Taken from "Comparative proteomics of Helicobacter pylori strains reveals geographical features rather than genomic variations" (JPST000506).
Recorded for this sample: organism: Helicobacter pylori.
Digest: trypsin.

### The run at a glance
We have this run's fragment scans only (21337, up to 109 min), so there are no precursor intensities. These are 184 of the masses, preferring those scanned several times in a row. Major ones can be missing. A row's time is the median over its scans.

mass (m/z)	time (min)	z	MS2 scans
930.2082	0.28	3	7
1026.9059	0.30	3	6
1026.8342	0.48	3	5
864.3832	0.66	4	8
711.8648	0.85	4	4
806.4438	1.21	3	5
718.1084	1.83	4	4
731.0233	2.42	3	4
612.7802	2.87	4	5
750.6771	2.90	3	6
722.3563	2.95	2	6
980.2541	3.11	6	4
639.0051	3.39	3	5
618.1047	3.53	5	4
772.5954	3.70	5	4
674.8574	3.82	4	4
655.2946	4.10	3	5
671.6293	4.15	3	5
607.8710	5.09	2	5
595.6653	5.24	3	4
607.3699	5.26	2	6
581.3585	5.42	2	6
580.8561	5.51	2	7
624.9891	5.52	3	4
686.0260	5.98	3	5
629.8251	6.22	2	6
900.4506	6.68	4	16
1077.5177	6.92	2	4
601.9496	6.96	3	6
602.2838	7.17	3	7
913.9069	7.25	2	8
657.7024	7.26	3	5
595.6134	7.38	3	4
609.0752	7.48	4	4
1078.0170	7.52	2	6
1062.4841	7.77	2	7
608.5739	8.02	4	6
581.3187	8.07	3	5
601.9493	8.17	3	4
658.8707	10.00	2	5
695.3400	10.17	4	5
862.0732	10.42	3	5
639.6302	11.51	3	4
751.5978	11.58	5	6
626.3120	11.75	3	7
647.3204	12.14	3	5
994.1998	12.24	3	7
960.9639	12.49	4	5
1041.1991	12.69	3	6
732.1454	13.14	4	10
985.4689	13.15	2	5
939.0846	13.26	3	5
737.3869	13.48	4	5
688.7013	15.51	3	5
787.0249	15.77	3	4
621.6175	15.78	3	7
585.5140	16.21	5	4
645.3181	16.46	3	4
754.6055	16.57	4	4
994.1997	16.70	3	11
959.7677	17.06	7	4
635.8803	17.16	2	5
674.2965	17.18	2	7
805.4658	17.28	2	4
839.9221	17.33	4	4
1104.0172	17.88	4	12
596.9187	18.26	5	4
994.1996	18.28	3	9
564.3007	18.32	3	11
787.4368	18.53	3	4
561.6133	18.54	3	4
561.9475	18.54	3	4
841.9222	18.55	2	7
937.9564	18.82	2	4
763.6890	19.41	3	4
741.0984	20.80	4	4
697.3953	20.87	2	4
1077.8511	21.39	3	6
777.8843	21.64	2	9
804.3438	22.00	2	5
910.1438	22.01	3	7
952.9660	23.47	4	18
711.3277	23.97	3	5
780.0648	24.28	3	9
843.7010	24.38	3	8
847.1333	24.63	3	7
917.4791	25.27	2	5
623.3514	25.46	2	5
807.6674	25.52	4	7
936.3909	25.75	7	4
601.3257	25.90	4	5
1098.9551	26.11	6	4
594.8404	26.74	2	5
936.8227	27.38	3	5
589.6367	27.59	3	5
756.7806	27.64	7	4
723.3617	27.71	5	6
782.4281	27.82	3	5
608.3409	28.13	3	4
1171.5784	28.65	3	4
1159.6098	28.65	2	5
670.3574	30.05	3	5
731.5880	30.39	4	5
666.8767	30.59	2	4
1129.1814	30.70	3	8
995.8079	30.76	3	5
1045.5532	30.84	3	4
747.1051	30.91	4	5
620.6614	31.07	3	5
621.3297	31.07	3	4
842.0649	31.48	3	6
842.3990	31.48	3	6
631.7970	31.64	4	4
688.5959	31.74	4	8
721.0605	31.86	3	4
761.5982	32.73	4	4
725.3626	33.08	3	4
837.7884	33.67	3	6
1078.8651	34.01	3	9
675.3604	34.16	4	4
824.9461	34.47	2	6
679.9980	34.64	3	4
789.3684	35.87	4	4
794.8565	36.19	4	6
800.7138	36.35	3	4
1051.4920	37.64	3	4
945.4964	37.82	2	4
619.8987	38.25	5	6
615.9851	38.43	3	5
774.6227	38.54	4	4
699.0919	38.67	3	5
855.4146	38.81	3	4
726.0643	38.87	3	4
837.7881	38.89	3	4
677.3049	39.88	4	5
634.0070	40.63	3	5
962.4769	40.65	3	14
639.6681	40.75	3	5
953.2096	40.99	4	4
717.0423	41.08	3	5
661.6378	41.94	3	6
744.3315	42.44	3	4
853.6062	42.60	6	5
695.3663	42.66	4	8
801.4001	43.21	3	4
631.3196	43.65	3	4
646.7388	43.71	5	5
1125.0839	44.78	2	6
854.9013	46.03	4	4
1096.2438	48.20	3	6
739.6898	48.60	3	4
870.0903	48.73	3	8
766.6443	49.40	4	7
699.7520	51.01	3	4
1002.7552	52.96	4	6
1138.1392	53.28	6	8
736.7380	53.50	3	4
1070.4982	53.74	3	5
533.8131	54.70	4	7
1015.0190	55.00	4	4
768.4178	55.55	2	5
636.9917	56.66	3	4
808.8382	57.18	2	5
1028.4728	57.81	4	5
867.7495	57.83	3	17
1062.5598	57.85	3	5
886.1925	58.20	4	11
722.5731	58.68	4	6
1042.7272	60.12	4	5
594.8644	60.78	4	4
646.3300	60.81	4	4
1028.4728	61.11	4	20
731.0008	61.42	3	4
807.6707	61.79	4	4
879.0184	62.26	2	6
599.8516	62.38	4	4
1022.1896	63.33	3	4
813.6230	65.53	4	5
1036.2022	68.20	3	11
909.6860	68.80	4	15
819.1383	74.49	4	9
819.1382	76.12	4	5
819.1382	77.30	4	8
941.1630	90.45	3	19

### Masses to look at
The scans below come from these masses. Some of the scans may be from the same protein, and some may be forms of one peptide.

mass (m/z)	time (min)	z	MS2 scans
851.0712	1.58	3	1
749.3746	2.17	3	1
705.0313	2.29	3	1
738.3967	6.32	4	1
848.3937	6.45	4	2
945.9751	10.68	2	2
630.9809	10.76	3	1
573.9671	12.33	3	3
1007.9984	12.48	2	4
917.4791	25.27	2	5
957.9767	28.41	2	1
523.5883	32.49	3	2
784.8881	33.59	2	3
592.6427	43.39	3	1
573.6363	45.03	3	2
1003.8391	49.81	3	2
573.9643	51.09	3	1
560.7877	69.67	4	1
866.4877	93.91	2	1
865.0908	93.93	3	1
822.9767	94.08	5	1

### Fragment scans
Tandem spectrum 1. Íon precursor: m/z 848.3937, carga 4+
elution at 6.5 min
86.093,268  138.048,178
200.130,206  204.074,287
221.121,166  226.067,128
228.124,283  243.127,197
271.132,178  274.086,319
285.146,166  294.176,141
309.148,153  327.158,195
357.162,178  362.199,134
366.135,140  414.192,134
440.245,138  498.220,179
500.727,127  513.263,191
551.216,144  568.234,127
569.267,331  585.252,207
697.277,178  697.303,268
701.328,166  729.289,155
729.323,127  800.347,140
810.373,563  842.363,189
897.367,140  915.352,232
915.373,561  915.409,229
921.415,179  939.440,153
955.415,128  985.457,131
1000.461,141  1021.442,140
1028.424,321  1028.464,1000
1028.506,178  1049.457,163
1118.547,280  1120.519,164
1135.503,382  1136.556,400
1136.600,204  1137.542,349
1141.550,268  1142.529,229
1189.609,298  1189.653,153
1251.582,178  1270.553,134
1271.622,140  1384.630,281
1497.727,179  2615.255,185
Peak identities:
294.176  y2 +FK
697.303  y5 +ENC[Carbamidomethyl]
810.373  y6 +L
1136.556  y9 +PTQ
585.252  b6
729.323  b8 +GS
800.347  b9 +A
915.373  b10 +D
1028.464  b11 +L
1141.550  b12 +L
1384.630  b14 +EN
1497.727  b15 +L
921.415  y7-17
1118.547  y9-18
897.367  b10-18
Top candidate: SVSSHSGSADLLENLGVNIEMNPTQLENC[Carbamidomethyl]FK
Estimated confidence: 90%

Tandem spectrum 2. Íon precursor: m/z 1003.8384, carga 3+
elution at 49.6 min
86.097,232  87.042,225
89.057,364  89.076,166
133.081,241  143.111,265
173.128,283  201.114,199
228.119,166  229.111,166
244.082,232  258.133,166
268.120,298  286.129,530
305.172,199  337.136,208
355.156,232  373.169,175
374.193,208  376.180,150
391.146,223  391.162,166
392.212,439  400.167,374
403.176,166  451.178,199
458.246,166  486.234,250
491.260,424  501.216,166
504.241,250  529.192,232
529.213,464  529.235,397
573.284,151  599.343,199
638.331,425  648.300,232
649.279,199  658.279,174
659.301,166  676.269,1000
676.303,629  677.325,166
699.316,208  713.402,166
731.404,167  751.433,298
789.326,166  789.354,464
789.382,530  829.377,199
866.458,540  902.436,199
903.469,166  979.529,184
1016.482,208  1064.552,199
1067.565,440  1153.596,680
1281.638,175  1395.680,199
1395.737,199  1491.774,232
Peak identities:
392.212  y4
751.433  y7 +LFV
866.458  y8 +D
979.529  y9 +L
1153.596  y11 +SS
1395.737  y13 +NQ
529.235  b4
676.303  b5 +F
789.382  b6 +I
1491.774  y14-17
658.279  b5-18
648.300  a5
373.169  int. PSTS
391.162  int. NEF
504.241  int. NEFI
86.097  imm(L/I)
Top candidate: [Carbamidomethyl]-IDNEFIINPSTSLLNQSSLDLFVSGTK
Estimated confidence: 30%
Runners-up: something unlisted - 70%

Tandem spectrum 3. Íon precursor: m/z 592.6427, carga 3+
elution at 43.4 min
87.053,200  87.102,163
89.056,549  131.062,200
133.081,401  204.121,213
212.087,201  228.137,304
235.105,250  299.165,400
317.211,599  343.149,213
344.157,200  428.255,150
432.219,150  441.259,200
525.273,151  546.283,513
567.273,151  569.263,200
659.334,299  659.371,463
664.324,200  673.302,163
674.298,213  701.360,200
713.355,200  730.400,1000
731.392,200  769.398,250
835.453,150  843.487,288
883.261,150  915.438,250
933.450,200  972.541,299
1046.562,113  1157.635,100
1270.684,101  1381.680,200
Peak identities:
317.211  y2 +LK[Carbamidomethyl]
546.283  y4 +ND
659.371  y5 +L
730.400  y6 +A
843.487  y7 +L
972.541  y8 +E
1270.684  y11 +NAL
933.450  b9
1046.562  b10 +L
674.298  b7-17
915.438  b9-18
87.053  imm(N)
Top candidate: SAYALNALELALNDLK[Carbamidomethyl]
Estimated confidence: 30%
Runners-up: SAYALNALELALND[Carbamidomethyl]LK - 5%; something unlisted - 65%

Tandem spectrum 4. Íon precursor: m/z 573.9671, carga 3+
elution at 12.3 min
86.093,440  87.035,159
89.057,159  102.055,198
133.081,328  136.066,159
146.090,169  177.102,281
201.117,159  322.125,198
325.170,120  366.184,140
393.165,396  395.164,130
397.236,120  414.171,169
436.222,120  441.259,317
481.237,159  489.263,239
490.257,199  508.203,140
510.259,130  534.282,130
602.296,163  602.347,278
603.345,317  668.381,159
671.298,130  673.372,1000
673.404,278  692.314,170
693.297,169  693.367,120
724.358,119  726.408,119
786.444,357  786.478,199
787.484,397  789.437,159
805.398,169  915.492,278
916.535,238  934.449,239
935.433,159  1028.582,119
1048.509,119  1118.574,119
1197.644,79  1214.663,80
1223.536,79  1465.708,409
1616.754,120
Peak identities:
489.263  y4
602.347  y5 +L
673.372  y6 +A
786.478  y7 +L
915.492  y8 +E
1028.582  y9 +L
1214.663  y11 +N[Deamidated]A
692.314  b7
805.398  b8 +L
934.449  b9 +E
1118.574  b11 +LA
1197.644  y11-17
86.093  imm(L/I)
102.055  imm(E)
Top candidate: SAYALN[Deamidated]ALELALNDLK
Estimated confidence: 75%
Runners-up: something unlisted - 25%

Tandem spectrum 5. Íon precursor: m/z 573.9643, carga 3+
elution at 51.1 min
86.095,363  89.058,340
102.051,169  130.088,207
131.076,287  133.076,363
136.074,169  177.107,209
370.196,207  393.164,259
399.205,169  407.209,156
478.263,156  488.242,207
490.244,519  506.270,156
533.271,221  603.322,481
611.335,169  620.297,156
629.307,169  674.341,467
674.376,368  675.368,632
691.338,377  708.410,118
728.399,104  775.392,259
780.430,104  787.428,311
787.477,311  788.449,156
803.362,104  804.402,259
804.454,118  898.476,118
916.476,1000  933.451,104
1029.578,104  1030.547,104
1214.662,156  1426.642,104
Peak identities:
490.244  y4
674.376  y6 +AL
1029.578  y9 +LEL
1214.662  y11 +NA
506.270  b5
620.297  b6 +N
691.338  b7 +A
933.451  b9 +LE
130.088  y1-17
898.476  y8-18
488.242  b5-18
478.263  a5
86.095  imm(L/I)
136.074  imm(Y)
Top candidate: SAYALNALELALN[Deamidated]DLK
Estimated confidence: 70%
Runners-up: something unlisted - 30%

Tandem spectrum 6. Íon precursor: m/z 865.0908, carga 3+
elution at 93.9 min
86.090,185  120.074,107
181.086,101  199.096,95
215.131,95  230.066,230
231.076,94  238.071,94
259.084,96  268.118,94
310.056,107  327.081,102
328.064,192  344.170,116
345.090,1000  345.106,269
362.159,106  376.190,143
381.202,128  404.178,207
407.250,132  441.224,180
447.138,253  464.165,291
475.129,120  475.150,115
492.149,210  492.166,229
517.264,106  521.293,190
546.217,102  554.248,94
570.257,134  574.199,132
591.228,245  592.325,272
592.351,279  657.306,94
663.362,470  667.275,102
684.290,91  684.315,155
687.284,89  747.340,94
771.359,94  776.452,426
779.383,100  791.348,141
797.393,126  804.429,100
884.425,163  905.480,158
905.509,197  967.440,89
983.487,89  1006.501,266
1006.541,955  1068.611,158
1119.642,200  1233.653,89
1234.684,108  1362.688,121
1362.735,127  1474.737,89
Peak identities:
592.351  y5
776.452  y7 +IA
905.509  y8 +E
1006.541  y9 +T
1119.642  y10 +I
1362.735  y12 +EN
345.106  b3 +DND
492.166  b4 +F
791.348  b7 +VLS
1474.737  y13-17
475.150  b4-17
Top candidate: DNDFVLSPTLEENITEIAANFIK
Estimated confidence: 90%

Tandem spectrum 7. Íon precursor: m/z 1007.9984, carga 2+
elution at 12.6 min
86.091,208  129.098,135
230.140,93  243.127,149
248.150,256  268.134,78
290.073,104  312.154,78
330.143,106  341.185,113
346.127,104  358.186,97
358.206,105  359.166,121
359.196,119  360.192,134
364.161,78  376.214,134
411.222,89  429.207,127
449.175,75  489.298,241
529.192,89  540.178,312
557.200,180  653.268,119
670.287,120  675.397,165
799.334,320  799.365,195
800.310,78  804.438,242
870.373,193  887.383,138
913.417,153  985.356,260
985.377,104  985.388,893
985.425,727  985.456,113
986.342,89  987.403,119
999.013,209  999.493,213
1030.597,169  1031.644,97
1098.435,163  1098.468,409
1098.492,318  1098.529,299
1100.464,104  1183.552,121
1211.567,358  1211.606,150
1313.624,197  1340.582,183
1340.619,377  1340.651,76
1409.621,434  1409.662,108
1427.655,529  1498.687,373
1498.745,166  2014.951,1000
Peak identities:
376.214  y3 +QTK
489.298  y4 +L
675.397  y6 +SV
804.438  y7 +E
1030.597  y9 +LI
268.134  b2 +[Gln->pyro-Glu]-QR
557.200  b4 +C[Carbamidomethyl]E
670.287  b5 +L
799.334  b6 +E
870.373  b7 +A
985.388  b8 +D
1098.492  b9 +L
1211.567  b10 +I
1340.619  b11 +E
1427.655  b12 +S
358.206  y3-18
359.196  y3-17
540.178  b4-17
653.268  b5-17
1409.621  b12-18
999.013  precursor-18(2+)
999.493  precursor-17(2+)
Top candidate: [Gln->pyro-Glu]-QRC[Carbamidomethyl]ELEADLIESVLQTK
Estimated confidence: 99%

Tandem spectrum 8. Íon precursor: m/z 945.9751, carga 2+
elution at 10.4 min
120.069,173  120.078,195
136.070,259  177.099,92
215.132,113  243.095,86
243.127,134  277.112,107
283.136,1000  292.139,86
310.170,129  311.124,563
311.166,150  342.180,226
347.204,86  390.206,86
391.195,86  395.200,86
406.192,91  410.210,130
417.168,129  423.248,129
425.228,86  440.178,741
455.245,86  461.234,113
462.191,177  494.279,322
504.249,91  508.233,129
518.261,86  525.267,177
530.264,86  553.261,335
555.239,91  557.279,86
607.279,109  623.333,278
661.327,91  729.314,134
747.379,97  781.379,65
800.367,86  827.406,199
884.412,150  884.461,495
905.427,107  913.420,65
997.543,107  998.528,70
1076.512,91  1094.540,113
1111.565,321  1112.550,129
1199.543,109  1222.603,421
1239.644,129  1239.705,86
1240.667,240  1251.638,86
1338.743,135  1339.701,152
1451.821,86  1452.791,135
Peak identities:
310.170  y2 +YK
423.248  y3 +L
623.333  y5 +EA
884.461  y8 +GGF
997.543  y9 +L
1111.565  y10 +N
1239.644  y11 +Q
440.178  b3 +YFE
553.261  b4 +L
1094.540  y10-17
1222.603  y11-17
661.327  y12-17(2+)
283.136  a2
525.267  a4
461.234  int. FEAL
120.078  imm(F)
Top candidate: YFELVQNLGGFEALYK
Estimated confidence: 99%

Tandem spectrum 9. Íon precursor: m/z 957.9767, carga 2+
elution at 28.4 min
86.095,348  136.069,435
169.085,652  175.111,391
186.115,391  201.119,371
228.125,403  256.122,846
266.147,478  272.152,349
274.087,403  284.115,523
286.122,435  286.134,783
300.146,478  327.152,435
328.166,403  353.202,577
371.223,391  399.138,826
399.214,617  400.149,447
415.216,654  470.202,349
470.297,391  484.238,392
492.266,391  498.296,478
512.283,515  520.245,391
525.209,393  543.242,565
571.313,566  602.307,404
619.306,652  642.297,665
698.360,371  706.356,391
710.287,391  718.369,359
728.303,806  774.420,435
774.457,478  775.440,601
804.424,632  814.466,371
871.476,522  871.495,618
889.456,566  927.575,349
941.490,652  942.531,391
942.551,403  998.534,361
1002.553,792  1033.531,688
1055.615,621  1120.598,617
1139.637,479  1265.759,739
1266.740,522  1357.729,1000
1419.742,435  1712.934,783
Peak identities: -
Top candidate: unassigned

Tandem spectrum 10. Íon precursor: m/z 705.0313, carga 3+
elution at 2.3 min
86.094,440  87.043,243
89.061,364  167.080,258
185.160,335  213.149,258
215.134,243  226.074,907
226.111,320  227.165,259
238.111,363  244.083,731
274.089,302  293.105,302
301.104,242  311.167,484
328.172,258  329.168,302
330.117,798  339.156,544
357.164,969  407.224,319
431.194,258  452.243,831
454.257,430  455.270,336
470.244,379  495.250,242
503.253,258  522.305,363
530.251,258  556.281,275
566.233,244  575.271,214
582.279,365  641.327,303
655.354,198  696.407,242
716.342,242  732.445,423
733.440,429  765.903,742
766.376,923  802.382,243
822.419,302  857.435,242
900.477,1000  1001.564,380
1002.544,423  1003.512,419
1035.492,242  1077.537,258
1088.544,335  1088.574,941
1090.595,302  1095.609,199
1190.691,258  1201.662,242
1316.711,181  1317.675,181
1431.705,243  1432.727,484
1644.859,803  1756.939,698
Peak identities:
696.407  y5
900.477  y7 +GF
1088.574  y9 +ST
1201.662  y10 +L
1431.705  y12 +DD
765.903  y13(2+) +V
1756.939  y15 +II
452.243  b4-18
86.094  imm(L/I)
Top candidate: ENIIIVDDLSTGFLEH[Carbamidomethyl]IK
Estimated confidence: 25%
Runners-up: ENIIIVDDLSTGFLE[Carbamidomethyl]HIK - 5%; ENIIIVDDLSTGFLE[Carbamidomethyl]HLK - 5%; something unlisted - 65%

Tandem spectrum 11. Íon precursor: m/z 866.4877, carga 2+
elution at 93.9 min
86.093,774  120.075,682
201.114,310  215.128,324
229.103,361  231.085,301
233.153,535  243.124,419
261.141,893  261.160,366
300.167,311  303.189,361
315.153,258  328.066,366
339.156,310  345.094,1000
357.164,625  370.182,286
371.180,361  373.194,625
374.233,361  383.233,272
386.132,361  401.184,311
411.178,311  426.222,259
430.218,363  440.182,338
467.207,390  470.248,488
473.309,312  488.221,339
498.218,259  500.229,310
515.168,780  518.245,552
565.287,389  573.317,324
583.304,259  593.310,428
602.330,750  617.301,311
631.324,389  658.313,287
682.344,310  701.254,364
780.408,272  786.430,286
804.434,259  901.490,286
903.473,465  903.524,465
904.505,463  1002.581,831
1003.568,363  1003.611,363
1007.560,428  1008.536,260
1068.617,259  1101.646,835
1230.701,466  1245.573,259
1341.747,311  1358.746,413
Peak identities:
473.309  y5
903.524  y9
1002.581  y10 +V
1101.646  y11 +V
1230.701  y12 +E
1358.746  y13 +Q
261.160  b2 +IF
1341.747  y13-17
Top candidate: IFIQEVVSTLEGLVGK
Estimated confidence: 90%

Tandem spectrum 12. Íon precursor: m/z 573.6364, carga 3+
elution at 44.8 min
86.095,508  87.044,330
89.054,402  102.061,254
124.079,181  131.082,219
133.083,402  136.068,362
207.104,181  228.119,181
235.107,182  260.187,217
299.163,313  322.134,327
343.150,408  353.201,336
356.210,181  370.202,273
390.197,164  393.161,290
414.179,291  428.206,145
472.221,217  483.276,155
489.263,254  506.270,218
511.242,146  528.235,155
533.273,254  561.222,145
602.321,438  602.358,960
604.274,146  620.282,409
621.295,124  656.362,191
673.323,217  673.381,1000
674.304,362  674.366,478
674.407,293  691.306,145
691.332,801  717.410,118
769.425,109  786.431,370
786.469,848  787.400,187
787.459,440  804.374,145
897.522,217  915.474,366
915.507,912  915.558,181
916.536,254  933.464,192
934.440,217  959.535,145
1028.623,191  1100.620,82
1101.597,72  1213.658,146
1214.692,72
Peak identities:
489.263  y4
602.358  y5 +L
673.381  y6 +A
786.469  y7 +L
915.507  y8 +E
1213.658  y11 +NAL
322.134  b3 +SAY
506.270  b5 +AL
691.332  b7 +NA
933.464  b9 +LE
656.362  y6-17
769.425  y7-17
673.323  b7-18
674.304  b7-17
787.400  b8-17
915.474  b9-18
131.082  a2
235.107  int. AY
86.095  imm(L/I)
Top candidate: SAYALNALELALNDLK
Estimated confidence: 99%

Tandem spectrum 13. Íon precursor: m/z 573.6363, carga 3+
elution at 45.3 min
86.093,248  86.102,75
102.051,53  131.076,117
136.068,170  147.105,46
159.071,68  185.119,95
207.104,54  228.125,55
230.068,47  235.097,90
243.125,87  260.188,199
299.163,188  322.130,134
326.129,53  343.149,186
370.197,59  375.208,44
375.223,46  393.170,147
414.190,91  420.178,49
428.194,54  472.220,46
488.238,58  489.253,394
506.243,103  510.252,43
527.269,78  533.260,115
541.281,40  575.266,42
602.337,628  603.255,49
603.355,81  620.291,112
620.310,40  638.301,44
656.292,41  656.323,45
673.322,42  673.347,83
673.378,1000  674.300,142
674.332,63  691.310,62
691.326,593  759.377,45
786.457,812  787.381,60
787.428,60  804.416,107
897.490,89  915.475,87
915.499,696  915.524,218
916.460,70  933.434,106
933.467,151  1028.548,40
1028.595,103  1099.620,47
The same precursor as scan 12. Shared peaks include that scan's b7, b9, y6, y7 and y8.
Peak identities:
375.223  y3 +DLK
602.337  y5 +LN
673.378  y6 +A
786.457  y7 +L
915.524  y8 +E
1028.595  y9 +L
1099.620  y10 +A
393.170  b4
620.310  b6 +LN
691.326  b7 +A
804.416  b8 +L
933.467  b9 +E
897.490  y8-18
488.238  b5-18
673.322  b7-18
674.300  b7-17
787.381  b8-17
915.475  b9-18
1028.548  b10-18
86.093  imm(L/I)
Top candidate: SAYALNALELALNDLK
Estimated confidence: 90%

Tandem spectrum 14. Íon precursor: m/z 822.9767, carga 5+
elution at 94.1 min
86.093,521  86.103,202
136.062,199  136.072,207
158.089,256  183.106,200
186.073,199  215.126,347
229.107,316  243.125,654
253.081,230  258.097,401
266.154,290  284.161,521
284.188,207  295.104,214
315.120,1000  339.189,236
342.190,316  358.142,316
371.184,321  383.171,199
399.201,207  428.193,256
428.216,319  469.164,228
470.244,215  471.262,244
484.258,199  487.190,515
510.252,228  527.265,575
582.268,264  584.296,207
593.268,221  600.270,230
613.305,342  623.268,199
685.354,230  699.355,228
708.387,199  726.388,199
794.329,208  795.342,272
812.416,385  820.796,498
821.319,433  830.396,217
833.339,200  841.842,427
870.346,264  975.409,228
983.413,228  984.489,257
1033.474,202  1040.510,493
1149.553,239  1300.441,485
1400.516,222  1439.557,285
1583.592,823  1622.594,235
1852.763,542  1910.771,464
Peak identities:
399.201  y3 +DHK
1439.557  y12
1583.592  y14 +GS
841.842  y15(2+) +V
1852.763  y17 +GI
428.216  b4
812.416  b8
1040.510  b10 +VE
833.339  y15-17(2+)
Top candidate: [Carbamidomethyl]-GAEIVLDGVEYMVLELEDILGIVGSGSC[Carbamidomethyl]C[Carbamidomethyl]HTNSHDHK
Estimated confidence: 15%
Runners-up: GAE[Carbamidomethyl]IVLDGVEYMVLELEDILGIVGSGSC[Carbamidomethyl]C[Carbamidomethyl]HTNSHDHK - 15%; something unlisted - 70%

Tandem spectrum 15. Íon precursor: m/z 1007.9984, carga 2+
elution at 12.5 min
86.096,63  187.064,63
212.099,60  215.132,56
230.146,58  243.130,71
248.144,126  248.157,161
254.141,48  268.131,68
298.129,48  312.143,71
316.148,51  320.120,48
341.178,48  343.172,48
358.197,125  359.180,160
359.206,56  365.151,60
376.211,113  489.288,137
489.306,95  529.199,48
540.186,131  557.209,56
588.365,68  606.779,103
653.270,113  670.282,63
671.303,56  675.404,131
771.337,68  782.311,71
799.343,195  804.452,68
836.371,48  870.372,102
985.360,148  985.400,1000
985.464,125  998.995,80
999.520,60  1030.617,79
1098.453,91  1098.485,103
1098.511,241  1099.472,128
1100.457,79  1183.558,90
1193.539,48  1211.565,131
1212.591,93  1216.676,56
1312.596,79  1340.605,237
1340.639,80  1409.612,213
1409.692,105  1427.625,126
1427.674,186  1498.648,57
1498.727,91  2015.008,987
Same precursor as scan 7 and at about the same time. The peaks in common include that scan's b9, b10, b11, b12, y4, y6, y7 and y9.
Peak identities:
248.157  y2 +TK
489.306  y4 +LQ
588.365  y5 +V
675.404  y6 +S
804.452  y7 +E
1030.617  y9 +LI
1216.676  y11 +AD
557.209  b4
799.343  b6 +LE
870.372  b7 +A
985.400  b8 +D
1098.485  b9 +L
1211.565  b10 +I
1340.605  b11 +E
1427.625  b12 +S
230.146  y2-18
540.186  b4-17
653.270  b5-17
782.311  b6-17
1193.539  b10-18
1409.612  b12-18
771.337  a6
998.995  precursor-18(2+)
2015.008  precursor
316.148  int. ESV
86.096  imm(L/I)
Top candidate: [Gln->pyro-Glu]-QRC[Carbamidomethyl]ELEADLIESVLQTK
Estimated confidence: 99%

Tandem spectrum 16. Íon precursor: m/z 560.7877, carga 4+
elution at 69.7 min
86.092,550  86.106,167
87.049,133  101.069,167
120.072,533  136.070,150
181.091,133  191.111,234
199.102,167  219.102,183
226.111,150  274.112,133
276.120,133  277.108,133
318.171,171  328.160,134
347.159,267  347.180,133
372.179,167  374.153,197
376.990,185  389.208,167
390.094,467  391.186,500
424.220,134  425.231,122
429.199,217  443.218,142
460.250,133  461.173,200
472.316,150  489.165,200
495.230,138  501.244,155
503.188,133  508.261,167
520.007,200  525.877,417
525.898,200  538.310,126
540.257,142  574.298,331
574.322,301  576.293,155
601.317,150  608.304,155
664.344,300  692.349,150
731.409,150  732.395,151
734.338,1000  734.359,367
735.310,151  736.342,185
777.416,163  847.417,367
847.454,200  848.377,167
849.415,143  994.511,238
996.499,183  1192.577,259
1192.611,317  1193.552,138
Peak identities:
574.322  y5
734.359  y6 +C[Carbamidomethyl]
847.417  y7 +I
424.220  y7(2+)
994.511  y8 +F
1192.611  y10 +PT
732.395  y13(2+) +SAL
664.344  b6
777.416  b7 +L
Top candidate: AFQFLGLSALPTFIC[Carbamidomethyl]NDVVK
Estimated confidence: 90%

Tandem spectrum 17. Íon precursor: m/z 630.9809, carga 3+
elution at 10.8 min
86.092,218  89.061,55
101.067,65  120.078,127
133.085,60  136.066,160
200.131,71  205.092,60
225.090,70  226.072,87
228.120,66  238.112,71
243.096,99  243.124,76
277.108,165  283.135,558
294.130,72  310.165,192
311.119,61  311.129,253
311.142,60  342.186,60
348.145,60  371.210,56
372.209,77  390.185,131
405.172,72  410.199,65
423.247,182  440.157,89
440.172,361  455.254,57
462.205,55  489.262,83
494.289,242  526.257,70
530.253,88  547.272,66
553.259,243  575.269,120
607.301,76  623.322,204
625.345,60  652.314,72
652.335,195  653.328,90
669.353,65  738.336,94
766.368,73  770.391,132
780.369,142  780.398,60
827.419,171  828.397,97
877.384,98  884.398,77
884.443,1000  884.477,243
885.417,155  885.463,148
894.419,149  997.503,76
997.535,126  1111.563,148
The same neutral mass as scan 8, at another charge and at about the same time. The peaks in common include scan 8's b3, b4, y5, y8, y9 and y10.
Peak identities:
494.289  y4
623.322  y5 +E
770.391  y6 +F
827.419  y7 +G
884.443  y8 +G
997.535  y9 +L
1111.563  y10 +N
311.142  b2 +YF
440.172  b3 +E
553.259  b4 +L
652.335  b5 +V
780.398  b6 +Q
894.419  b7 +N
547.272  y10-18(2+)
877.384  b7-17
405.172  int. GFEA
455.254  int. LVQN
489.262  int. FELV
120.078  imm(F)
Top candidate: YFELVQNLGGFEALYK
Estimated confidence: 99%

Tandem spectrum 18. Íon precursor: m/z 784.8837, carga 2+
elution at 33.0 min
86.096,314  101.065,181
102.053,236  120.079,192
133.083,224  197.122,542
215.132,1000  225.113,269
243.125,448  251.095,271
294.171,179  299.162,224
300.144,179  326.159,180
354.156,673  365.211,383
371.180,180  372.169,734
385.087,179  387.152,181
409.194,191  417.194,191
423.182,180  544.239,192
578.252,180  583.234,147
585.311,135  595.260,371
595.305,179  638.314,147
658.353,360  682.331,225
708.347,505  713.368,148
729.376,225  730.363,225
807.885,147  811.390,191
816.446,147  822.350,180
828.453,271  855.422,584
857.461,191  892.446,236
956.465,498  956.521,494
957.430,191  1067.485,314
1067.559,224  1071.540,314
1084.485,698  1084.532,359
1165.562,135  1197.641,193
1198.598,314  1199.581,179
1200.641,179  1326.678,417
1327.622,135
Peak identities:
365.211  y3 +AFK
595.260  y5 +DD
708.347  y6 +L
855.422  y7 +F
956.465  y8 +T
1084.532  y9 +Q
1326.678  y11 +EI
372.169  b3 +EIE
578.252  y5-17
1067.485  y9-17
595.305  b5-18
956.521  b8-18
1071.540  b9-18
102.053  a1
86.096  imm(L/I)
120.079  imm(F)
Top candidate: EIEIQTFLDDAFK
Estimated confidence: 99%

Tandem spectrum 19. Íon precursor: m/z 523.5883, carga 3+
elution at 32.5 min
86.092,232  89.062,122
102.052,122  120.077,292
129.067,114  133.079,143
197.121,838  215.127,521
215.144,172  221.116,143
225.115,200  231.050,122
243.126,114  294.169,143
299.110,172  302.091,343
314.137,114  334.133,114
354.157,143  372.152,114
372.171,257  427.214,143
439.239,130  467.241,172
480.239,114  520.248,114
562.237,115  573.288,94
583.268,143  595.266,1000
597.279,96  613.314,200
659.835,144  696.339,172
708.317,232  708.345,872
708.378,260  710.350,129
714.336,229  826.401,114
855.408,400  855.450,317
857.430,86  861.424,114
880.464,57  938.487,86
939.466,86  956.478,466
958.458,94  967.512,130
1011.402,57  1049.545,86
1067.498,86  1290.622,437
Same neutral mass as scan 18, at another charge. Shared peaks include that scan's b3, y5, y6 and y7.
Peak identities:
480.239  y4
595.266  y5 +D
708.345  y6 +L
855.408  y7 +F
243.126  b2 +EI
372.171  b3 +E
613.314  b5 +IQ
861.424  b7 +TF
1067.498  y9-17
354.157  b3-18
467.241  b4-18
696.339  b6-18
102.052  a1
302.091  int. DDA
334.133  int. DAF
86.092  imm(L/I)
120.077  imm(F)
Top candidate: EIEIQTFLDDAFK
Estimated confidence: 99%

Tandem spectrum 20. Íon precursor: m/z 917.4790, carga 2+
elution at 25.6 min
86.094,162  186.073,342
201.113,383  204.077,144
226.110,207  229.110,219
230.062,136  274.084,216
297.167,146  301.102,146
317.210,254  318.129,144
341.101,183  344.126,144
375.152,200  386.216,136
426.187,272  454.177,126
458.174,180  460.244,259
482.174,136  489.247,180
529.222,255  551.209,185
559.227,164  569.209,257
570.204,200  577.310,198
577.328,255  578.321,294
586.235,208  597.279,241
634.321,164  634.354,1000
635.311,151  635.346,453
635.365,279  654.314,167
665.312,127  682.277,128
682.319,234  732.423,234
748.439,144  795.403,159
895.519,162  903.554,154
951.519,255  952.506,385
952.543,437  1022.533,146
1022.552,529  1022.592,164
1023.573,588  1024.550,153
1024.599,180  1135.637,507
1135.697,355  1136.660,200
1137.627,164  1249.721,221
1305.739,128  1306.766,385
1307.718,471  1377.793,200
Peak identities:
317.210  y3 +GLK
577.328  y5 +PY
634.354  y6 +G
951.519  y9 +GFI
1022.552  y10 +A
1135.637  y11 +I
1305.739  y13 +GL
529.222  b5
586.235  b6 +G
569.209  b6-17
86.094  imm(L/I)
Top candidate: DLDNAGLIAGFIGPYGLK
Estimated confidence: 90%

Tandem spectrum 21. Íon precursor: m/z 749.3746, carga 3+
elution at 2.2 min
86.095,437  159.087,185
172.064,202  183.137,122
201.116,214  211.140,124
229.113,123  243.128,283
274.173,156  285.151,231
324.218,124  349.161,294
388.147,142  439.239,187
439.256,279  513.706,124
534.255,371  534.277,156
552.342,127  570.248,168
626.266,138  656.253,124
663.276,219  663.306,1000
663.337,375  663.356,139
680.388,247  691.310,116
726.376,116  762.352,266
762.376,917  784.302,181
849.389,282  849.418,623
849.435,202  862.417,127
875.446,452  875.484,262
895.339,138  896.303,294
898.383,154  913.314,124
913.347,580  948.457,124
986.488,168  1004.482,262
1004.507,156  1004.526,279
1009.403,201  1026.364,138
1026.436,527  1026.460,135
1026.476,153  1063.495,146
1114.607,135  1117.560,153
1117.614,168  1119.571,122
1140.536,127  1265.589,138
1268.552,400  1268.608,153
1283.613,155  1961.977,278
Peak identities:
663.337  y6
849.418  y7 +W
762.376  y13(2+)
1961.977  y17
285.151  b3 +GNI
1265.589  y11-17
86.095  imm(L/I)
Top candidate: GNIPILDIQYGNVWSNISDK
Estimated confidence: 60%
Runners-up: something unlisted - 40%

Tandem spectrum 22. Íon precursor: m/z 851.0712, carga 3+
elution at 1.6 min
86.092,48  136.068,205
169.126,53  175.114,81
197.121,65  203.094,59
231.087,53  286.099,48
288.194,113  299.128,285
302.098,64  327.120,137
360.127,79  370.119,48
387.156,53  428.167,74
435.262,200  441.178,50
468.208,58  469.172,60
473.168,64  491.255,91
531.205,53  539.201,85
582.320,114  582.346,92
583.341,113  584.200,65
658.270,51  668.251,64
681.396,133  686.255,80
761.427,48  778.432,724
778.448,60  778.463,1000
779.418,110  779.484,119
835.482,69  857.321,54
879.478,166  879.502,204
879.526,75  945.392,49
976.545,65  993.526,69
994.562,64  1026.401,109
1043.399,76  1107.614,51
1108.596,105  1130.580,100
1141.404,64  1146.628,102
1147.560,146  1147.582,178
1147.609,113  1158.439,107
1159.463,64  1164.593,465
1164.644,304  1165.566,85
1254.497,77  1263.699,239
Peak identities: -
Top candidate: not identified

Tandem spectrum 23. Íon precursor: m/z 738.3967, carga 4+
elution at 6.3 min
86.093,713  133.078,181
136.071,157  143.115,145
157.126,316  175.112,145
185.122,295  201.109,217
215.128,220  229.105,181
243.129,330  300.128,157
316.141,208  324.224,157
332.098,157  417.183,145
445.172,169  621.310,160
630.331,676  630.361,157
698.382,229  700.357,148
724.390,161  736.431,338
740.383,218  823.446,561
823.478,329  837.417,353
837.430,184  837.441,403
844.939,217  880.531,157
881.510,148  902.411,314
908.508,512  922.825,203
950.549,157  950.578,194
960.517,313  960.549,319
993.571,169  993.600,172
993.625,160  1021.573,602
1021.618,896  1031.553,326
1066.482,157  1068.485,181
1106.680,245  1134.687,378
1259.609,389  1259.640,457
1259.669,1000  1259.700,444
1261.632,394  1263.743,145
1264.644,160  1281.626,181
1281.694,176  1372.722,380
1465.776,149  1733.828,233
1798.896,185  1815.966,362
Peak identities:
736.431  y6
823.478  y7 +S
960.517  y8 +H
1031.553  y9 +A
1259.669  y11 +PM
630.331  y11(2+)
1372.722  y12 +L
922.825  y24(3+)
698.382  b6
908.508  b8 +PI
1021.618  b9 +L
1134.687  b10 +I
1263.743  b11 +E
1465.776  b13 +SD
1798.896  y16-18
724.390  b13-18(2+)
993.600  a9
Top candidate: ALEEVRPILIESDLLPMAHSSILFTR
Estimated confidence: 98%

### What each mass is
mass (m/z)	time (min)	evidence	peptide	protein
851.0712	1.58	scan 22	unknown	-
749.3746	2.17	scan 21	GNIPILDIQYGNVWSNISDK (uncertain)	Acetolactate synthase (A0AAE5U863), if the peptide is right
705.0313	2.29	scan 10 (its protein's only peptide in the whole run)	ENIIIVDDLSTGFLEH[Carbamidomethyl]IK (only a guess)	UDP-glucose 4-epimerase (A0ABD4B601), if the peptide is right (rests on one peptide)
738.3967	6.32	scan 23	ALEEVRPILIESDLLPMAHSSILFTR	a variant or close relative of pnp
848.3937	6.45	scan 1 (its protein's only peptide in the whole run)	SVSSHSGSADLLENLGVNIEMNPTQLENC[Carbamidomethyl]FK	trpD (rests on one peptide)
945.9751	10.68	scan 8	YFELVQNLGGFEALYK	Alanine--glyoxylate aminotransferase family protein (A0AAE7TSC4)
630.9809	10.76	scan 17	YFELVQNLGGFEALYK	Alanine--glyoxylate aminotransferase family protein (A0AAE7TSC4)
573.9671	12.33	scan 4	SAYALN[Deamidated]ALELALNDLK (uncertain)	Alanine--glyoxylate aminotransferase family protein (A0AAE7TSC4), if the peptide is right
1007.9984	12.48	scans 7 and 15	[Gln->pyro-Glu]-QRC[Carbamidomethyl]ELEADLIESVLQTK	ackA
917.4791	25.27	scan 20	DLDNAGLIAGFIGPYGLK	a variant or close relative of proS
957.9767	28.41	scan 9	unknown	-
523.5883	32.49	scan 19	EIEIQTFLDDAFK	16S rRNA (Guanine(966)-N(2))-methyltransferase RsmD (A0AB36KCH6)
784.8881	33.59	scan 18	EIEIQTFLDDAFK	16S rRNA (Guanine(966)-N(2))-methyltransferase RsmD (A0AB36KCH6)
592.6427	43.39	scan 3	SAYALNALELALNDLK[Carbamidomethyl] (only a guess)	Alanine--glyoxylate aminotransferase family protein (A0AAE7TSC4), if the peptide is right
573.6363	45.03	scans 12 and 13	SAYALNALELALNDLK	Alanine--glyoxylate aminotransferase family protein (A0AAE7TSC4)
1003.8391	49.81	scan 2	[Carbamidomethyl]-IDNEFIINPSTSLLNQSSLDLFVSGTK (only a guess)	pnp, if the peptide is right
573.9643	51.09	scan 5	SAYALNALELALN[Deamidated]DLK (uncertain)	Alanine--glyoxylate aminotransferase family protein (A0AAE7TSC4), if the peptide is right
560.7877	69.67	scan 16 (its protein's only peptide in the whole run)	AFQFLGLSALPTFIC[Carbamidomethyl]NDVVK	NAD(P)H-dependent oxidoreductase (A0A5M8VN75) (rests on one peptide)
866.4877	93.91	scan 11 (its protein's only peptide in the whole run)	IFIQEVVSTLEGLVGK	fliY (rests on one peptide)
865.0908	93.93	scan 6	DNDFVLSPTLEENITEIAANFIK	proS
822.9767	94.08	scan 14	[Carbamidomethyl]-GAEIVLDGVEYMVLELEDILGIVGSGSC[Carbamidomethyl]C[Carbamidomethyl]HTNSHDHK (only a guess)	a variant or close relative of groES, if the peptide is right

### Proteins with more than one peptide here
- Scans 6 and 20: 2 peptides of Proline--tRNA ligase (proS, P56124) or of its close relatives.
- Scans 8, 12, 13 and 17: 2 peptides of Alanine--glyoxylate aminotransferase family protein (HG562_03265, A0AAE7TSC4). These scans cover residues 243-258 and 335-350 of its 369 residues. Scans 3, 4 and 5 may belong here too.